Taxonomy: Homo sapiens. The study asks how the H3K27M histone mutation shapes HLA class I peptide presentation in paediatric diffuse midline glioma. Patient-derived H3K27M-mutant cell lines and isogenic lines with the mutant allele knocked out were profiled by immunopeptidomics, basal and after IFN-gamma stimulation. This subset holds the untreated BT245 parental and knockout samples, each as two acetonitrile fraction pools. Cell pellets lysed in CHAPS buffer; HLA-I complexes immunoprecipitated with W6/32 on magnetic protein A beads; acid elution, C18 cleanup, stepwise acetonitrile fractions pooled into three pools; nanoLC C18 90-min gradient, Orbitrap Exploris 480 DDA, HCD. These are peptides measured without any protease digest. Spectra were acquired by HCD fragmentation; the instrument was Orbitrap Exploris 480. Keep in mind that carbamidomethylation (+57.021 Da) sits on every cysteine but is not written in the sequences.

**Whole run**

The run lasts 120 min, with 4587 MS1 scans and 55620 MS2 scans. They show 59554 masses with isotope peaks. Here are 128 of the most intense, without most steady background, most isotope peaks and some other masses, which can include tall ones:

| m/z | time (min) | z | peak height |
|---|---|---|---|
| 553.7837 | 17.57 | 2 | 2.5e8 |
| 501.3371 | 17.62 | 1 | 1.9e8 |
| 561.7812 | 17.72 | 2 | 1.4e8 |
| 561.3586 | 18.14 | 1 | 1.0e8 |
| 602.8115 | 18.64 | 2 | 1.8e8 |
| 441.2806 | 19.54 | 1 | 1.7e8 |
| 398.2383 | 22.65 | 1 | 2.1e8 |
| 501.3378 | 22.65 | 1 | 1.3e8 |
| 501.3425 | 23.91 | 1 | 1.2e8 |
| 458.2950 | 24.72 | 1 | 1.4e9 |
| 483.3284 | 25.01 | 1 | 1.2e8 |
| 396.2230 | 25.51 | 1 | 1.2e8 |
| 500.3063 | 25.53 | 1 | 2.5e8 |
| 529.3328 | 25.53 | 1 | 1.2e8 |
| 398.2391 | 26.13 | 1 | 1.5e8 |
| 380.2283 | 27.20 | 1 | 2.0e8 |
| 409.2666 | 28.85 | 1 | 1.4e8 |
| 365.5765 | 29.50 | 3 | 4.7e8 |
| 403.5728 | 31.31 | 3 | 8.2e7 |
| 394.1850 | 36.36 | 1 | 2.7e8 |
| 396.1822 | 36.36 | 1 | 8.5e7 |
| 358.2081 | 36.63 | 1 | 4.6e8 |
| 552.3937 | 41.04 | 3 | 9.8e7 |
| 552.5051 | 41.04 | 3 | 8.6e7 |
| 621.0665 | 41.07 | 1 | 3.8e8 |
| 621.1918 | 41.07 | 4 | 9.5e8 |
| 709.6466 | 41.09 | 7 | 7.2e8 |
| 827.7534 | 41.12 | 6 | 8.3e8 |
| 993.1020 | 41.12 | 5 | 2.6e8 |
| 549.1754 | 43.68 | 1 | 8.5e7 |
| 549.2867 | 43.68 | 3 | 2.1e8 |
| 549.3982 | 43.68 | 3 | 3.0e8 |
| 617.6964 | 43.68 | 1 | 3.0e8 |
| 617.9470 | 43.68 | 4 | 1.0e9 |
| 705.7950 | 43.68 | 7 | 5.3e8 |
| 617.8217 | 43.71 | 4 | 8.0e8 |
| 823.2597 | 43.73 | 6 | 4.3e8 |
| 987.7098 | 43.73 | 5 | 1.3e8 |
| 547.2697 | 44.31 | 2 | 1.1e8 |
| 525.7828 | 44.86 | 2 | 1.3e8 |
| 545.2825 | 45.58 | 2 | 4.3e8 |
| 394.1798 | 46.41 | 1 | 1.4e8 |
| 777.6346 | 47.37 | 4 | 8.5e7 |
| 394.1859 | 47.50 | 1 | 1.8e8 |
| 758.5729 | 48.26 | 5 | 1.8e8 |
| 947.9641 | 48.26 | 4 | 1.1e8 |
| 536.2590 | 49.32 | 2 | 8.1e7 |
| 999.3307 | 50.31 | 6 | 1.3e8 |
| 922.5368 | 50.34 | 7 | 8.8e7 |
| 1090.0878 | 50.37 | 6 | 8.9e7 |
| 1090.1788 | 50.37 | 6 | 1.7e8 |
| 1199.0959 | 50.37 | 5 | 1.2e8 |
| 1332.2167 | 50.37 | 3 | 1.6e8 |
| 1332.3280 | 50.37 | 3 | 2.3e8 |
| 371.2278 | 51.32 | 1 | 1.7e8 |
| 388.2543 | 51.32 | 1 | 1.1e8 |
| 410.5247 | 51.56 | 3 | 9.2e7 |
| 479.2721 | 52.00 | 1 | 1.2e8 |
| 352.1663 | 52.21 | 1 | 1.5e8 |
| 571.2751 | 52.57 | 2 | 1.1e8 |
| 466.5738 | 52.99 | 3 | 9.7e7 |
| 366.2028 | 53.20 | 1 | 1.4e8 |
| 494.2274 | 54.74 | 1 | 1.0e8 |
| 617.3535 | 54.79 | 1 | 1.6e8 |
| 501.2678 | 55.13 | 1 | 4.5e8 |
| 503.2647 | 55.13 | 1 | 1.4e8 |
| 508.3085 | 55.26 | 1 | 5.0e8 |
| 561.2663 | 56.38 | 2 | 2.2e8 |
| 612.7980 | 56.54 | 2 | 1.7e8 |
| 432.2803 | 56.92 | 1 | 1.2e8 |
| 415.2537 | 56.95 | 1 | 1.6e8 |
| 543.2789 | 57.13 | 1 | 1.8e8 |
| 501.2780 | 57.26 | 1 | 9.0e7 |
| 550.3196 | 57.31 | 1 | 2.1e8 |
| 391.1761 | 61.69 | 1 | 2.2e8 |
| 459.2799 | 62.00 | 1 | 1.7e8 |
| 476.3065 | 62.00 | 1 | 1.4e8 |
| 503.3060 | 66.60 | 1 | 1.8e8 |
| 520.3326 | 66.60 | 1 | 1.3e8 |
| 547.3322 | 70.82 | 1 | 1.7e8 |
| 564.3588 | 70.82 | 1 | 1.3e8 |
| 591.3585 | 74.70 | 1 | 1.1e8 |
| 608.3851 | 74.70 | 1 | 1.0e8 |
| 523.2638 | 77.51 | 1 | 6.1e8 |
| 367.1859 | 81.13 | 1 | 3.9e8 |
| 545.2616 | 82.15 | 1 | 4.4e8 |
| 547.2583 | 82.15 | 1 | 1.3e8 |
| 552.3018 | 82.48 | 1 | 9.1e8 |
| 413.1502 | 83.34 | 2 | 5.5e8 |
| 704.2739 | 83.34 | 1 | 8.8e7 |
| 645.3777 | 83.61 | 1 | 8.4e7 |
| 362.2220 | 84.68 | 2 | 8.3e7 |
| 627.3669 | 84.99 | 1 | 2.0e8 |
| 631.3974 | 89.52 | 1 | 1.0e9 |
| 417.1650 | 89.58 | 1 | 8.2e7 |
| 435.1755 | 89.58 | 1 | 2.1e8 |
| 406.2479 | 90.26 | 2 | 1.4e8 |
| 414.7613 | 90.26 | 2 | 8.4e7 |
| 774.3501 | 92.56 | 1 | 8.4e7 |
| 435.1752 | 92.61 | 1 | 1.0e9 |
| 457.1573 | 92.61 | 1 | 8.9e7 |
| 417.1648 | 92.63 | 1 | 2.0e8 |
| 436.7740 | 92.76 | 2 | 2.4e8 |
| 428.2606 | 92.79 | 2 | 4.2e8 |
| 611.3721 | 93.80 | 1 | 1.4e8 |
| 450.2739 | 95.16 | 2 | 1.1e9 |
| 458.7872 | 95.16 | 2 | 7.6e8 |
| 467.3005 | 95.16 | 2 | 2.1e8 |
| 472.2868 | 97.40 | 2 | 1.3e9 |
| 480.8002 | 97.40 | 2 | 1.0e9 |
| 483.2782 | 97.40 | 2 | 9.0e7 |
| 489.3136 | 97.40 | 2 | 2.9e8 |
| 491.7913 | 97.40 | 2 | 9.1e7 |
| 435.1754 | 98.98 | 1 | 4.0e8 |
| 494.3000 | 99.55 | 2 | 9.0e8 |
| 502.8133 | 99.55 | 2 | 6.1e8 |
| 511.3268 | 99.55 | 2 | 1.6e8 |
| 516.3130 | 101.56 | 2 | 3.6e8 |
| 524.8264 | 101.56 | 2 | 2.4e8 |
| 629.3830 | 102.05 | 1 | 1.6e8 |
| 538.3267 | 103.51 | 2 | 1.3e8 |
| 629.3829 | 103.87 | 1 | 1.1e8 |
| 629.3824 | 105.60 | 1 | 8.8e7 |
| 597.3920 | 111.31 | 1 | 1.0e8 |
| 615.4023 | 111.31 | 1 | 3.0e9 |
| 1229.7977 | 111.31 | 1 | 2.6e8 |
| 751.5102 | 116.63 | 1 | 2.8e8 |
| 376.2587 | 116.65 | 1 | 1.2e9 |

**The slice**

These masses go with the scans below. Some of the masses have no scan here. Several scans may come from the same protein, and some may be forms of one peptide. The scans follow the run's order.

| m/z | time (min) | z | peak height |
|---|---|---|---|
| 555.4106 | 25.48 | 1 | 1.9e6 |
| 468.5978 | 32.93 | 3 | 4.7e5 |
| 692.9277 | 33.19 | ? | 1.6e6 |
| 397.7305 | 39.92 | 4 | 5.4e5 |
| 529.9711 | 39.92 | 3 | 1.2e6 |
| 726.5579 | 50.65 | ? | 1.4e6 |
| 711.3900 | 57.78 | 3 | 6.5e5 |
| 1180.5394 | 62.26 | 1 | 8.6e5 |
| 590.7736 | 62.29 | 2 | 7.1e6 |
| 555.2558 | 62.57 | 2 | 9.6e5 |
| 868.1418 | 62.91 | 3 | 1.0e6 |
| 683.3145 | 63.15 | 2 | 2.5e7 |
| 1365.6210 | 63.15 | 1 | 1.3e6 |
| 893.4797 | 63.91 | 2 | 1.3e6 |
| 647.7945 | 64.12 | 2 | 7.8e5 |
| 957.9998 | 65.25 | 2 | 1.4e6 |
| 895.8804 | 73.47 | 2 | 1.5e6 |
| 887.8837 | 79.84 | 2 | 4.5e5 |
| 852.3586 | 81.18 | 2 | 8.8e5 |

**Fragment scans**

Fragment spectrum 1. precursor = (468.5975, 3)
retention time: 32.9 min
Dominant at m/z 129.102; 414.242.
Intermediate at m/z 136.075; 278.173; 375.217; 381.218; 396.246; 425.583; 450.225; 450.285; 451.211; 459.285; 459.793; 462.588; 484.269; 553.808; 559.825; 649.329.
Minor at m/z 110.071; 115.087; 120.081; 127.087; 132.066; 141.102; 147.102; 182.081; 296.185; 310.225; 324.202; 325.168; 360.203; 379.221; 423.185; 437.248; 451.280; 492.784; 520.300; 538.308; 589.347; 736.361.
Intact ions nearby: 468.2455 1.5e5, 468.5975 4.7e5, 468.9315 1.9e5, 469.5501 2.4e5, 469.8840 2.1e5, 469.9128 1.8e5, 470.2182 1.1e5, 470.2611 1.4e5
First choice: ERLRISPDRVY [99%]
From: Macrophage migration inhibitory factor (MIF, P14174)
Assignments:
mz,ion
182.081,y1 +Y
437.248,y3 +RV
649.329,y5 +PD
325.168,y5++
736.361,y6 +S
559.825,y9++ +LRI
425.583,y10+++ +R
278.173,b4++
484.269,b8++
538.308,b4-NH3
553.808,b9-NH3++
462.588,parent-H2O+++
136.075,Imm-Y

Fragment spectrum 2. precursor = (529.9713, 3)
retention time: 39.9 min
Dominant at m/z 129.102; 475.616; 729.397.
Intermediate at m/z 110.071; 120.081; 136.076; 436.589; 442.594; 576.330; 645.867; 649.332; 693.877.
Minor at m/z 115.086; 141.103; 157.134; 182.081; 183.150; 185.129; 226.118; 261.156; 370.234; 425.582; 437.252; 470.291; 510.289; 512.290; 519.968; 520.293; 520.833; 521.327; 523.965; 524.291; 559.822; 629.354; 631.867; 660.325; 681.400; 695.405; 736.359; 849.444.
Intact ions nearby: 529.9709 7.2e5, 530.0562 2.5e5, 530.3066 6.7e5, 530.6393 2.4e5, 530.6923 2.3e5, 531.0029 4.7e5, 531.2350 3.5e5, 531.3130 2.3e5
Relative to scan 1, the neutral mass is about 184.12 Da heavier. Shared peaks include that scan's y1, y3, y5, y6, y9++ and y10+++. Shifted by that mass, divided by the ion's charge: that scan's b4++ to 370.234 (b6++ here), b8++ to 576.330 (b10++ here).
First choice: LAERLRISPDRVY [99%]
From: Macrophage migration inhibitory factor (MIF, P14174)
Assignments:
mz,ion
182.081,y1 +Y
437.252,y3 +RV
649.332,y5 +PD
736.359,y6 +S
849.444,y7 +I
559.822,y9++ +LR
425.582,y10+++ +R
185.129,b2 +LA
370.234,b6++
470.291,b8++ +IS
576.330,b10++ +PD
629.354,y10-NH3++
693.877,y11-NH3++
729.397,y12-NH3++
645.867,b11-NH3++
695.405,b12-NH3++
157.134,a2
523.965,parent-H2O+++
524.291,parent-NH3+++
136.076,Imm-Y

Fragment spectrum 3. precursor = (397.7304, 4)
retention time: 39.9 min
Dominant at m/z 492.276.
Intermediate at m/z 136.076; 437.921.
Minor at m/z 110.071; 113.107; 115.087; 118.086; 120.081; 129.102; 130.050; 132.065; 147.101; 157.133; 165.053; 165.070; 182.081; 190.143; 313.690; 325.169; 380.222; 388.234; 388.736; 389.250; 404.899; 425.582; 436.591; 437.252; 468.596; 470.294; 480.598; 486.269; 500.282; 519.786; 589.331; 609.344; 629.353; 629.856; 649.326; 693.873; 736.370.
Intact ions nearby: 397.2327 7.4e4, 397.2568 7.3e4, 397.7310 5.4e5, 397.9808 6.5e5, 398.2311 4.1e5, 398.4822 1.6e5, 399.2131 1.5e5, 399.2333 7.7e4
Same neutral mass as scan 2, at another charge and at about the same time. Shared peaks include that scan's b8++, y1, y3, y5, y6 and y10+++.
First choice: LAERLRISPDRVY [99%]
From: Macrophage migration inhibitory factor (MIF, P14174)
Assignments:
mz,ion
182.081,y1 +Y
437.252,y3 +RV
649.326,y5 +PD
325.169,y5++
736.370,y6 +S
425.582,y10+++
468.596,y11+++ +E
492.276,y12+++ +A
470.294,b8++
436.591,b11+++ +PDR
629.353,y10-NH3++
693.873,y11-NH3++
157.133,a2
136.076,Imm-Y
629.856,y10-NH3++ iso1

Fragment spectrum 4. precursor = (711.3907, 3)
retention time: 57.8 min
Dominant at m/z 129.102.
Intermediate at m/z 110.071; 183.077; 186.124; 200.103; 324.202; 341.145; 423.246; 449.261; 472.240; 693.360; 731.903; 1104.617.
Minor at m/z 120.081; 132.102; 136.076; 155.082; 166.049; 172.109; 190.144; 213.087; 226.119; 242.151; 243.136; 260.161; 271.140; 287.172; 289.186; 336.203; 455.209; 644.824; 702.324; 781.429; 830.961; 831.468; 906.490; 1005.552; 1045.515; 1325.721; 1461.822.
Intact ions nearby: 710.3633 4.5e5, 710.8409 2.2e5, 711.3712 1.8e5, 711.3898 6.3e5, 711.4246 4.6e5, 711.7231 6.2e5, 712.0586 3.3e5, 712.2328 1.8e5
First choice: AQATGKPPQYIAVHVVPDQL [90%]
From: Macrophage migration inhibitory factor (MIF, P14174)
Assignments:
mz,ion
132.102,y1 +L
260.161,y2 +Q
472.240,y4 +PD
200.103,b2 +AQ
271.140,b3 +A
1325.721,b13
781.429,b15++ +HV
830.961,b16++ +V
242.151,y2-H2O
243.136,y2-NH3
455.209,y4-NH3
183.077,b2-NH3
172.109,a2
287.172,int. TGK
336.203,int. VHV
341.145,int. PDQ
110.071,Imm-H
136.076,Imm-Y
831.468,b16++ iso1

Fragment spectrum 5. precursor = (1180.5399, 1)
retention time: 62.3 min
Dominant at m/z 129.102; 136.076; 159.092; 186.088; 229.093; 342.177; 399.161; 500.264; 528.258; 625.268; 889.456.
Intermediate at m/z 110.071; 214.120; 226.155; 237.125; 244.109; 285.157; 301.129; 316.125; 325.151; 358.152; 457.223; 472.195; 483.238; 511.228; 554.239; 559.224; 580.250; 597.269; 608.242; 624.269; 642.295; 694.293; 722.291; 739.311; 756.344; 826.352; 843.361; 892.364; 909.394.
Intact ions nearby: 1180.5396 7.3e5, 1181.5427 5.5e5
First choice: ANVGWNNSTFA [99%]
From: Macrophage migration inhibitory factor (MIF, P14174)
Assignments:
mz,ion
237.125,y2 +FA
186.088,b2 +AN
285.157,b3 +V
342.177,b4 +G
528.258,b5 +W
642.295,b6 +N
756.344,b7 +N
511.228,b5-NH3
625.268,b6-NH3
739.311,b7-NH3
826.352,b8-NH3
500.264,a5
316.125,int. NNS
358.152,int. GWN
457.223,int. NVGW
472.195,int. GWNN
159.092,Imm-W

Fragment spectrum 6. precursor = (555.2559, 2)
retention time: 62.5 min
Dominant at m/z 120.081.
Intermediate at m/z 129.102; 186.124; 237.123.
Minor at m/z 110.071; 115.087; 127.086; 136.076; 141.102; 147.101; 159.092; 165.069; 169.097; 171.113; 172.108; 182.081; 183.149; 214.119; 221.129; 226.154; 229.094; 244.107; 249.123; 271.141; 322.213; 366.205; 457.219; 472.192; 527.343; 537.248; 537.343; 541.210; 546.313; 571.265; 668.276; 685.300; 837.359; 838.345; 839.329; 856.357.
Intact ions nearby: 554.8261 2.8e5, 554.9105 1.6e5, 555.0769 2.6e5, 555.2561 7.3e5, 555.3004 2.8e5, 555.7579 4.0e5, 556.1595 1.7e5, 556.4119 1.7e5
Against scan 5, the neutral mass is about 71.04 Da lighter. The peaks in common include that scan's y2. Shifted by that mass: scan 5's b3 to 214.119 (b2 here), b4 to 271.141 (b3 here), b5 to 457.219 (b4 here), b6 to 571.265 (b5 here), b7 to 685.300 (b6 here).
First choice: NVGWNNSTFA [99%]
From: Macrophage migration inhibitory factor (MIF, P14174)
Assignments:
mz,ion
237.123,y2 +FA
214.119,b2 +NV
271.141,b3 +G
457.219,b4 +W
571.265,b5 +N
685.300,b6 +N
668.276,b6-NH3
856.357,b8-NH3
186.124,a2
221.129,int. TF-CO
229.094,int. NN
244.107,int. GW
249.123,int. TF
472.192,int. GWNN
120.081,Imm-F
159.092,Imm-W

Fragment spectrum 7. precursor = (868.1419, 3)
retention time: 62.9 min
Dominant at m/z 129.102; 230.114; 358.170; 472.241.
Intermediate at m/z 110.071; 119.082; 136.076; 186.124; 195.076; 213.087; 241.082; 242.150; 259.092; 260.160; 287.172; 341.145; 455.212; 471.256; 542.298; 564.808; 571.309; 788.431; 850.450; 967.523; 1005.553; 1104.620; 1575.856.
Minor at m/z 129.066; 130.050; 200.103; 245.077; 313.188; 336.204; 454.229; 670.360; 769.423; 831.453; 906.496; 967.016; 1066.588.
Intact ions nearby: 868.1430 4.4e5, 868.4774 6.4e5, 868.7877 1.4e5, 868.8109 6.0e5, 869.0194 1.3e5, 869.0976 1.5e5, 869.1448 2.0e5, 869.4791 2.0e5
Compared with scan 4, this peptide measures about 470.25 Da heavier. The peaks in common include scan 4's y2 and y4. Shifted by that mass: scan 4's b2 to 670.360 (b6 here).
First choice: TQQLAQATGKPPQYIAVHVVPDQL [90%]
From: Macrophage migration inhibitory factor (MIF, P14174)
Assignments:
mz,ion
260.160,y2 +QL
472.241,y4 +PD
571.309,y5 +V
906.496,y8 +VHV
1575.856,y14
788.431,y14++
1066.588,y20++
230.114,b2 +TQ
358.170,b3 +Q
471.256,b4 +L
542.298,b5 +A
670.360,b6 +Q
967.016,b18++
242.150,y2-H2O
455.212,y4-NH3
213.087,b2-NH3
341.145,b3-NH3
454.229,b4-NH3
186.124,int. GK
200.103,int. AQ
287.172,int. TGK
313.188,int. QLA
336.204,int. VHV
110.071,Imm-H
136.076,Imm-Y
967.523,b18++ iso1

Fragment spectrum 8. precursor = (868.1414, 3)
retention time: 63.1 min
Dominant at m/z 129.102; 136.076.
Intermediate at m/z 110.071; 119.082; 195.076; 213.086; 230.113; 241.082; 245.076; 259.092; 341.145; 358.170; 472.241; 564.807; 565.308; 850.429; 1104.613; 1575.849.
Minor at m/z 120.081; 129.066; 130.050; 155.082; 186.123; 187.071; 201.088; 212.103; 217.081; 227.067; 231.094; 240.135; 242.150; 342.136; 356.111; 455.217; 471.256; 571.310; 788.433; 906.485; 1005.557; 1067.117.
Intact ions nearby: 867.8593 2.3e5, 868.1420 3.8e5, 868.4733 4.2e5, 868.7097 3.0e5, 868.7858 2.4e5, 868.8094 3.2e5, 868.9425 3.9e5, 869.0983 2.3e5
Same precursor as scan 7 and at about the same time. Shared peaks include scan 7's b2, b3, b4, y4, y5, y14 and y14++.
First choice: TQQLAQATGKPPQYIAVHVVPDQL [90%]
From: Macrophage migration inhibitory factor (MIF, P14174)
Assignments:
mz,ion
472.241,y4
571.310,y5 +V
1575.849,y14
788.433,y14++
230.113,b2 +TQ
358.170,b3 +Q
471.256,b4 +L
242.150,y2-H2O
455.217,y4-NH3
212.103,b2-H2O
213.086,b2-NH3
341.145,b3-NH3
110.071,Imm-H
136.076,Imm-Y

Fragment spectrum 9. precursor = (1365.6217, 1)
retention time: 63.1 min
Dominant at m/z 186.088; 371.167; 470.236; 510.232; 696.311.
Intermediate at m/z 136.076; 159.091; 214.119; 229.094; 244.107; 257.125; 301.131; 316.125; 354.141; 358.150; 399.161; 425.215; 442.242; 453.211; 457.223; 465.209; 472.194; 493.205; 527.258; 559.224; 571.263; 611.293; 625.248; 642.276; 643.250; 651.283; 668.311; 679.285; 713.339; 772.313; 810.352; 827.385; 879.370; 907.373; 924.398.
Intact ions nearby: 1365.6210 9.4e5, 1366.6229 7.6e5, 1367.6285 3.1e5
Against scan 5, this peptide measures about 185.08 Da heavier. Shifted by that mass: that scan's b2 to 371.167 (b4 here), b3 to 470.236 (b5 here), b4 to 527.258 (b6 here), b5 to 713.339 (b7 here), b6 to 827.385 (b8 here).
First choice: NAANVGWNNSTFA [99%]
From: Macrophage migration inhibitory factor (MIF, P14174)
Assignments:
mz,ion
186.088,b2 +NA
257.125,b3 +A
371.167,b4 +N
470.236,b5 +V
527.258,b6 +G
713.339,b7 +W
827.385,b8 +N
879.370,y8-NH3
510.232,b6-NH3
696.311,b7-NH3
810.352,b8-NH3
924.398,b9-NH3
442.242,a5
214.119,int. NV
229.094,int. NN
244.107,int. GW
301.131,int. WN
316.125,int. NNS
358.150,int. GWN
457.223,int. NVGW
472.194,int. GWNN
159.091,Imm-W

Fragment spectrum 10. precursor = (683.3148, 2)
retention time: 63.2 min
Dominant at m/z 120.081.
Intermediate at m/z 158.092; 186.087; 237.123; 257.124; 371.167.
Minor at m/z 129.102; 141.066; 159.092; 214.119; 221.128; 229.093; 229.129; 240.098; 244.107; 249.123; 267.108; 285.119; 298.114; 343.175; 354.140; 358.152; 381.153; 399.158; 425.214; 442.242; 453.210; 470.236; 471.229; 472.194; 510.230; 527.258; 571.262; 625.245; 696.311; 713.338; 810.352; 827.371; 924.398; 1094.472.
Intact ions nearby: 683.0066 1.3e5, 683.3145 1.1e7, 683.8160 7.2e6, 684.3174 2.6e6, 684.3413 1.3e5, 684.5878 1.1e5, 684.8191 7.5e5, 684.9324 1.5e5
The same neutral mass as scan 9, at another charge and at about the same time. Shared peaks include that scan's b2, b3, b4, b5, b6 and b7.
First choice: NAANVGWNNSTFA [99%]
From: Macrophage migration inhibitory factor (MIF, P14174)
Assignments:
mz,ion
237.123,y2 +FA
186.087,b2 +NA
257.124,b3 +A
371.167,b4 +N
470.236,b5 +V
527.258,b6 +G
713.338,b7 +W
240.098,b3-NH3
354.140,b4-NH3
453.210,b5-NH3
510.230,b6-NH3
696.311,b7-NH3
810.352,b8-NH3
924.398,b9-NH3
158.092,a2
229.129,a3
343.175,a4
442.242,a5
214.119,int. NV
221.128,int. TF-CO
229.093,int. NN
244.107,int. GW
249.123,int. TF
358.152,int. GWN
472.194,int. GWNN
120.081,Imm-F
159.092,Imm-W

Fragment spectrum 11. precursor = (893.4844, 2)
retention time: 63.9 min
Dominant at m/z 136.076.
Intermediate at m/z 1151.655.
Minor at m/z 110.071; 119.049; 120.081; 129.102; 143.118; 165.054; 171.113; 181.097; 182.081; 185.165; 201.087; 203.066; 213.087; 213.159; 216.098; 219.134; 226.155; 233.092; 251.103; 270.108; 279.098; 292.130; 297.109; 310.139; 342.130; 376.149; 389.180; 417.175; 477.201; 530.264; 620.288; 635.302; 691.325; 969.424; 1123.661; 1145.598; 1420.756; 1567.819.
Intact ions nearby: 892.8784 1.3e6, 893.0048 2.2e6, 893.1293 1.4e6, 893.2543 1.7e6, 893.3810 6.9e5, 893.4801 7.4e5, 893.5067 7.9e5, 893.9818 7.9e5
First choice: IVNTNVPRASVPDGFLS [90%]
From: Macrophage migration inhibitory factor (MIF, P14174)
Assignments:
mz,ion
219.134,y2 +LS
635.302,y6
1145.598,y11
213.159,b2 +IV
1151.655,b11
1420.756,b14 +PDG
1567.819,b15 +F
185.165,a2
1123.661,a11
120.081,Imm-F

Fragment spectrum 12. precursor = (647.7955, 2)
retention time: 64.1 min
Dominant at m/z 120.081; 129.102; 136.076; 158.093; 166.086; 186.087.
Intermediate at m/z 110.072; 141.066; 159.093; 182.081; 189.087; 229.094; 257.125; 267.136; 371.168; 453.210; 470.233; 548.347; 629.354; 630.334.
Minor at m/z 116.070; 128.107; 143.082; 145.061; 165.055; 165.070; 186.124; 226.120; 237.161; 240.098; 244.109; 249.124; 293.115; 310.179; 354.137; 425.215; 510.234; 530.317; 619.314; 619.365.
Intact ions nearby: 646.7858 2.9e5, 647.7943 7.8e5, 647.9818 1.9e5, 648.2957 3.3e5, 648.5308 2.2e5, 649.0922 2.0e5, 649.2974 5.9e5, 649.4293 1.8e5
Against scan 9, the neutral mass is about 71.04 Da lighter. The peaks in common include scan 9's b2, b3, b4 and b5.
First choice: NAANVGWNNSTF [98%]
From: Macrophage migration inhibitory factor (MIF, P14174)
Assignments:
mz,ion
166.086,y1 +F
267.136,y2 +T
186.087,b2 +NA
257.125,b3 +A
371.168,b4 +N
470.233,b5 +V
249.124,y2-H2O
240.098,b3-NH3
354.137,b4-NH3
453.210,b5-NH3
510.234,b6-NH3
158.093,a2
143.082,int. AA
189.087,int. ST
229.094,int. NN
244.109,int. GW
120.081,Imm-F
159.093,Imm-W

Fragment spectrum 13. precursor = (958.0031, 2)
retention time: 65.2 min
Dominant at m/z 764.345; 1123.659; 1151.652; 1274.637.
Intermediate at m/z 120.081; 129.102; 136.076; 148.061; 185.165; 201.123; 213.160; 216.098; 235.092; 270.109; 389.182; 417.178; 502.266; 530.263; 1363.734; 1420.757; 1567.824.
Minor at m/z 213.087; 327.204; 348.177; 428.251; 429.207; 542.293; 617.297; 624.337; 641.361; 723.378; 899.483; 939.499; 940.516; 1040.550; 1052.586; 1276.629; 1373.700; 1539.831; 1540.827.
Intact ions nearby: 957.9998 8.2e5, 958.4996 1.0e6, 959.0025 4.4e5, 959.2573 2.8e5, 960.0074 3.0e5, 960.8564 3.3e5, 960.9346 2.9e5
Relative to scan 11, this peptide measures about 129.04 Da heavier. Shared peaks include scan 11's b2, b11, b14 and b15. Moved by the same mass: scan 11's y2 to 348.177 (y3 here), y6 to 764.345 (y7 here), y11 to 1274.637 (y12 here).
First choice: IVNTNVPRASVPDGFLSE [99%]
From: Macrophage migration inhibitory factor (MIF, P14174)
Assignments:
mz,ion
148.061,y1 +E
235.092,y2 +S
348.177,y3 +L
764.345,y7
1274.637,y12
1373.700,y13 +V
213.160,b2 +IV
327.204,b3 +N
428.251,b4 +T
542.293,b5 +N
641.361,b6 +V
1052.586,b10
1151.652,b11 +V
1363.734,b13 +PD
1420.757,b14 +G
1567.824,b15 +F
624.337,b6-NH3
185.165,a2
1123.659,a11
1539.831,a15
201.123,int. LS
213.087,int. PD
216.098,int. NT
270.109,int. PDG
417.178,int. PDGF
429.207,int. VNTN
530.263,int. PDGFL
617.297,int. PDGFLS
120.081,Imm-F
1540.827,a15 iso1

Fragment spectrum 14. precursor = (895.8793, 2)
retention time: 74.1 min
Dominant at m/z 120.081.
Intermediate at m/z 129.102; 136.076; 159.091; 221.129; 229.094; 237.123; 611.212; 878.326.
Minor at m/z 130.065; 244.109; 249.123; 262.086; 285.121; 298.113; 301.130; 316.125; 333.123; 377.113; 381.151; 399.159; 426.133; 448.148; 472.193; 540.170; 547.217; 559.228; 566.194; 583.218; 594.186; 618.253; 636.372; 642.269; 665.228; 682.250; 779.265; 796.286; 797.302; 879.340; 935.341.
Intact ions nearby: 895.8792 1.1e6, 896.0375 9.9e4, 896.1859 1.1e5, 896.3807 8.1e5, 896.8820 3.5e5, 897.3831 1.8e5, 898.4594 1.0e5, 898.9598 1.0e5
Against scan 10, this peptide measures about 425.13 Da heavier. Recurring here: scan 10's y2. Moved by the same mass: scan 10's b2 to 611.212 (b5 here), b3 to 682.250 (b6 here), b4 to 796.286 (b7 here).
First choice: YDM[Oxidation]NAANVGWNNSTFA [90%]
From: Macrophage migration inhibitory factor (MIF, P14174)
Assignments:
mz,ion
237.123,y2 +FA
426.133,b3 +YDM[Oxidation]
540.170,b4 +N
611.212,b5 +A
682.250,b6 +A
796.286,b7 +N
547.217,b5-CH4SO
594.186,b5-NH3
618.253,b6-CH4SO
665.228,b6-NH3
779.265,b7-NH3
878.326,b8-NH3
583.218,a5
221.129,int. TF-CO
229.094,int. NN
244.109,int. GW
249.123,int. TF
262.086,int. M[Oxidation]N
298.113,int. NNS-H2O
301.130,int. WN
316.125,int. NNS
333.123,int. M[Oxidation]NA
377.113,int. DM[Oxidation]N
448.148,int. DM[Oxidation]NA
472.193,int. GWNN
120.081,Imm-F
136.076,Imm-Y
159.091,Imm-W

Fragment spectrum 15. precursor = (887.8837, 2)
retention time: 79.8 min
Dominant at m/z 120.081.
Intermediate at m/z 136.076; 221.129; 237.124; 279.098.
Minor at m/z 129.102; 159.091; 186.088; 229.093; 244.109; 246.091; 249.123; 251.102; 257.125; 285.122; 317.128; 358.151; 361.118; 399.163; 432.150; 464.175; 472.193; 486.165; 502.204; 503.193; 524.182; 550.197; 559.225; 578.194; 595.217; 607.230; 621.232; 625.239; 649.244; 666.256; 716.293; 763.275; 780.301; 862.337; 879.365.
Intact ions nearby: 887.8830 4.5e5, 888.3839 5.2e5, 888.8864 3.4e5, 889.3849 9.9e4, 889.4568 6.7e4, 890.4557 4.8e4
Against scan 14, the neutral mass is about 15.99 Da lighter. Shared peaks include that scan's y2. Moved by the same mass: that scan's b4 to 524.182, b5 to 595.217, b6 to 666.256, b7 to 780.301.
First choice: YDMNAANVGWNNSTFA [90%]
From: Macrophage migration inhibitory factor (MIF, P14174)
Assignments:
mz,ion
237.124,y2 +FA
279.098,b2 +YD
524.182,b4 +MN
595.217,b5 +A
666.256,b6 +A
780.301,b7 +N
879.365,b8 +V
578.194,b5-NH3
763.275,b7-NH3
862.337,b8-NH3
251.102,a2
186.088,int. NA
221.129,int. TF-CO
229.093,int. NN
244.109,int. GW
246.091,int. MN
249.123,int. TF
257.125,int. NAA
317.128,int. MNA
358.151,int. GWN
361.118,int. DMN
472.193,int. GWNN
502.204,int. WNNS
120.081,Imm-F
136.076,Imm-Y
159.091,Imm-W

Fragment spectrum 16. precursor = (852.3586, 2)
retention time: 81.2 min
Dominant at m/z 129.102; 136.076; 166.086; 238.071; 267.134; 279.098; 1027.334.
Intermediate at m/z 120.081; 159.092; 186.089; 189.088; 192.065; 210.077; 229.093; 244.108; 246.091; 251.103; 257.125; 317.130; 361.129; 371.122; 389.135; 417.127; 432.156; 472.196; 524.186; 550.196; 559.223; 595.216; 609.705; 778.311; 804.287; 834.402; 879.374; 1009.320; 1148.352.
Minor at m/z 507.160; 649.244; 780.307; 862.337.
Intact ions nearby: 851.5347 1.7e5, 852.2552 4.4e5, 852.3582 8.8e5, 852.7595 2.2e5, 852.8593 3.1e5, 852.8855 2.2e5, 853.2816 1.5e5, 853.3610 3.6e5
Compared with scan 15, this peptide measures about 71.05 Da lighter. Shared peaks include that scan's b2, b4, b5, b7 and b8.
First choice: YDMNAANVGWNNSTF [99%]
From: Macrophage migration inhibitory factor (MIF, P14174)
Assignments:
mz,ion
166.086,y1 +F
267.134,y2 +T
279.098,b2 +YD
524.186,b4 +MN
595.216,b5 +A
780.307,b7 +AN
879.374,b8 +V
507.160,b4-NH3
862.337,b8-NH3
251.103,a2
257.125,int. NAA
317.130,int. MNA
432.156,int. DMNA
472.196,int. GWNN
120.081,Imm-F
136.076,Imm-Y
159.092,Imm-W

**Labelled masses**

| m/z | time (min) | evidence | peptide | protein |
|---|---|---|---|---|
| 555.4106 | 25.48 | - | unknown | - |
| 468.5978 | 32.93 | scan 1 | ERLRISPDRVY | MIF |
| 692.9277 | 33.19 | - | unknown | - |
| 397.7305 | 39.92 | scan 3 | LAERLRISPDRVY | MIF |
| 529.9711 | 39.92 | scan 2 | LAERLRISPDRVY | MIF |
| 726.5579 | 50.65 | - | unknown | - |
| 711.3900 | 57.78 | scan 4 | AQATGKPPQYIAVHVVPDQL | MIF |
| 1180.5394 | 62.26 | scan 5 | ANVGWNNSTFA | MIF |
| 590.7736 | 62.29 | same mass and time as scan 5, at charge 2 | ANVGWNNSTFA | MIF |
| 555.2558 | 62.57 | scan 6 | NVGWNNSTFA | MIF |
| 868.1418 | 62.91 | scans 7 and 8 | TQQLAQATGKPPQYIAVHVVPDQL | MIF |
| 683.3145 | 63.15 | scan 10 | NAANVGWNNSTFA | MIF |
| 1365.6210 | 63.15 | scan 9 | NAANVGWNNSTFA | MIF |
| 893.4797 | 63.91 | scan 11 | IVNTNVPRASVPDGFLS | MIF |
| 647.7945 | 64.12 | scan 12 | NAANVGWNNSTF | MIF |
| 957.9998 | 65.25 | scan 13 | IVNTNVPRASVPDGFLSE | MIF |
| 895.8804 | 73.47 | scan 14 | YDM[Oxidation]NAANVGWNNSTFA | MIF |
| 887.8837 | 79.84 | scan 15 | YDMNAANVGWNNSTFA | MIF |
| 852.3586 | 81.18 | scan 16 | YDMNAANVGWNNSTF | MIF |

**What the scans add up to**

- Scans 1, 2, 3, 4, 5, 6, 7, 8, 9, 10, 11, 12, 13, 14, 15 and 16: 12 peptides of Macrophage migration inhibitory factor (MIF, P14174). These scans cover residues 5-22, 24-47, 84-96 and 100-115 of its 115 residues.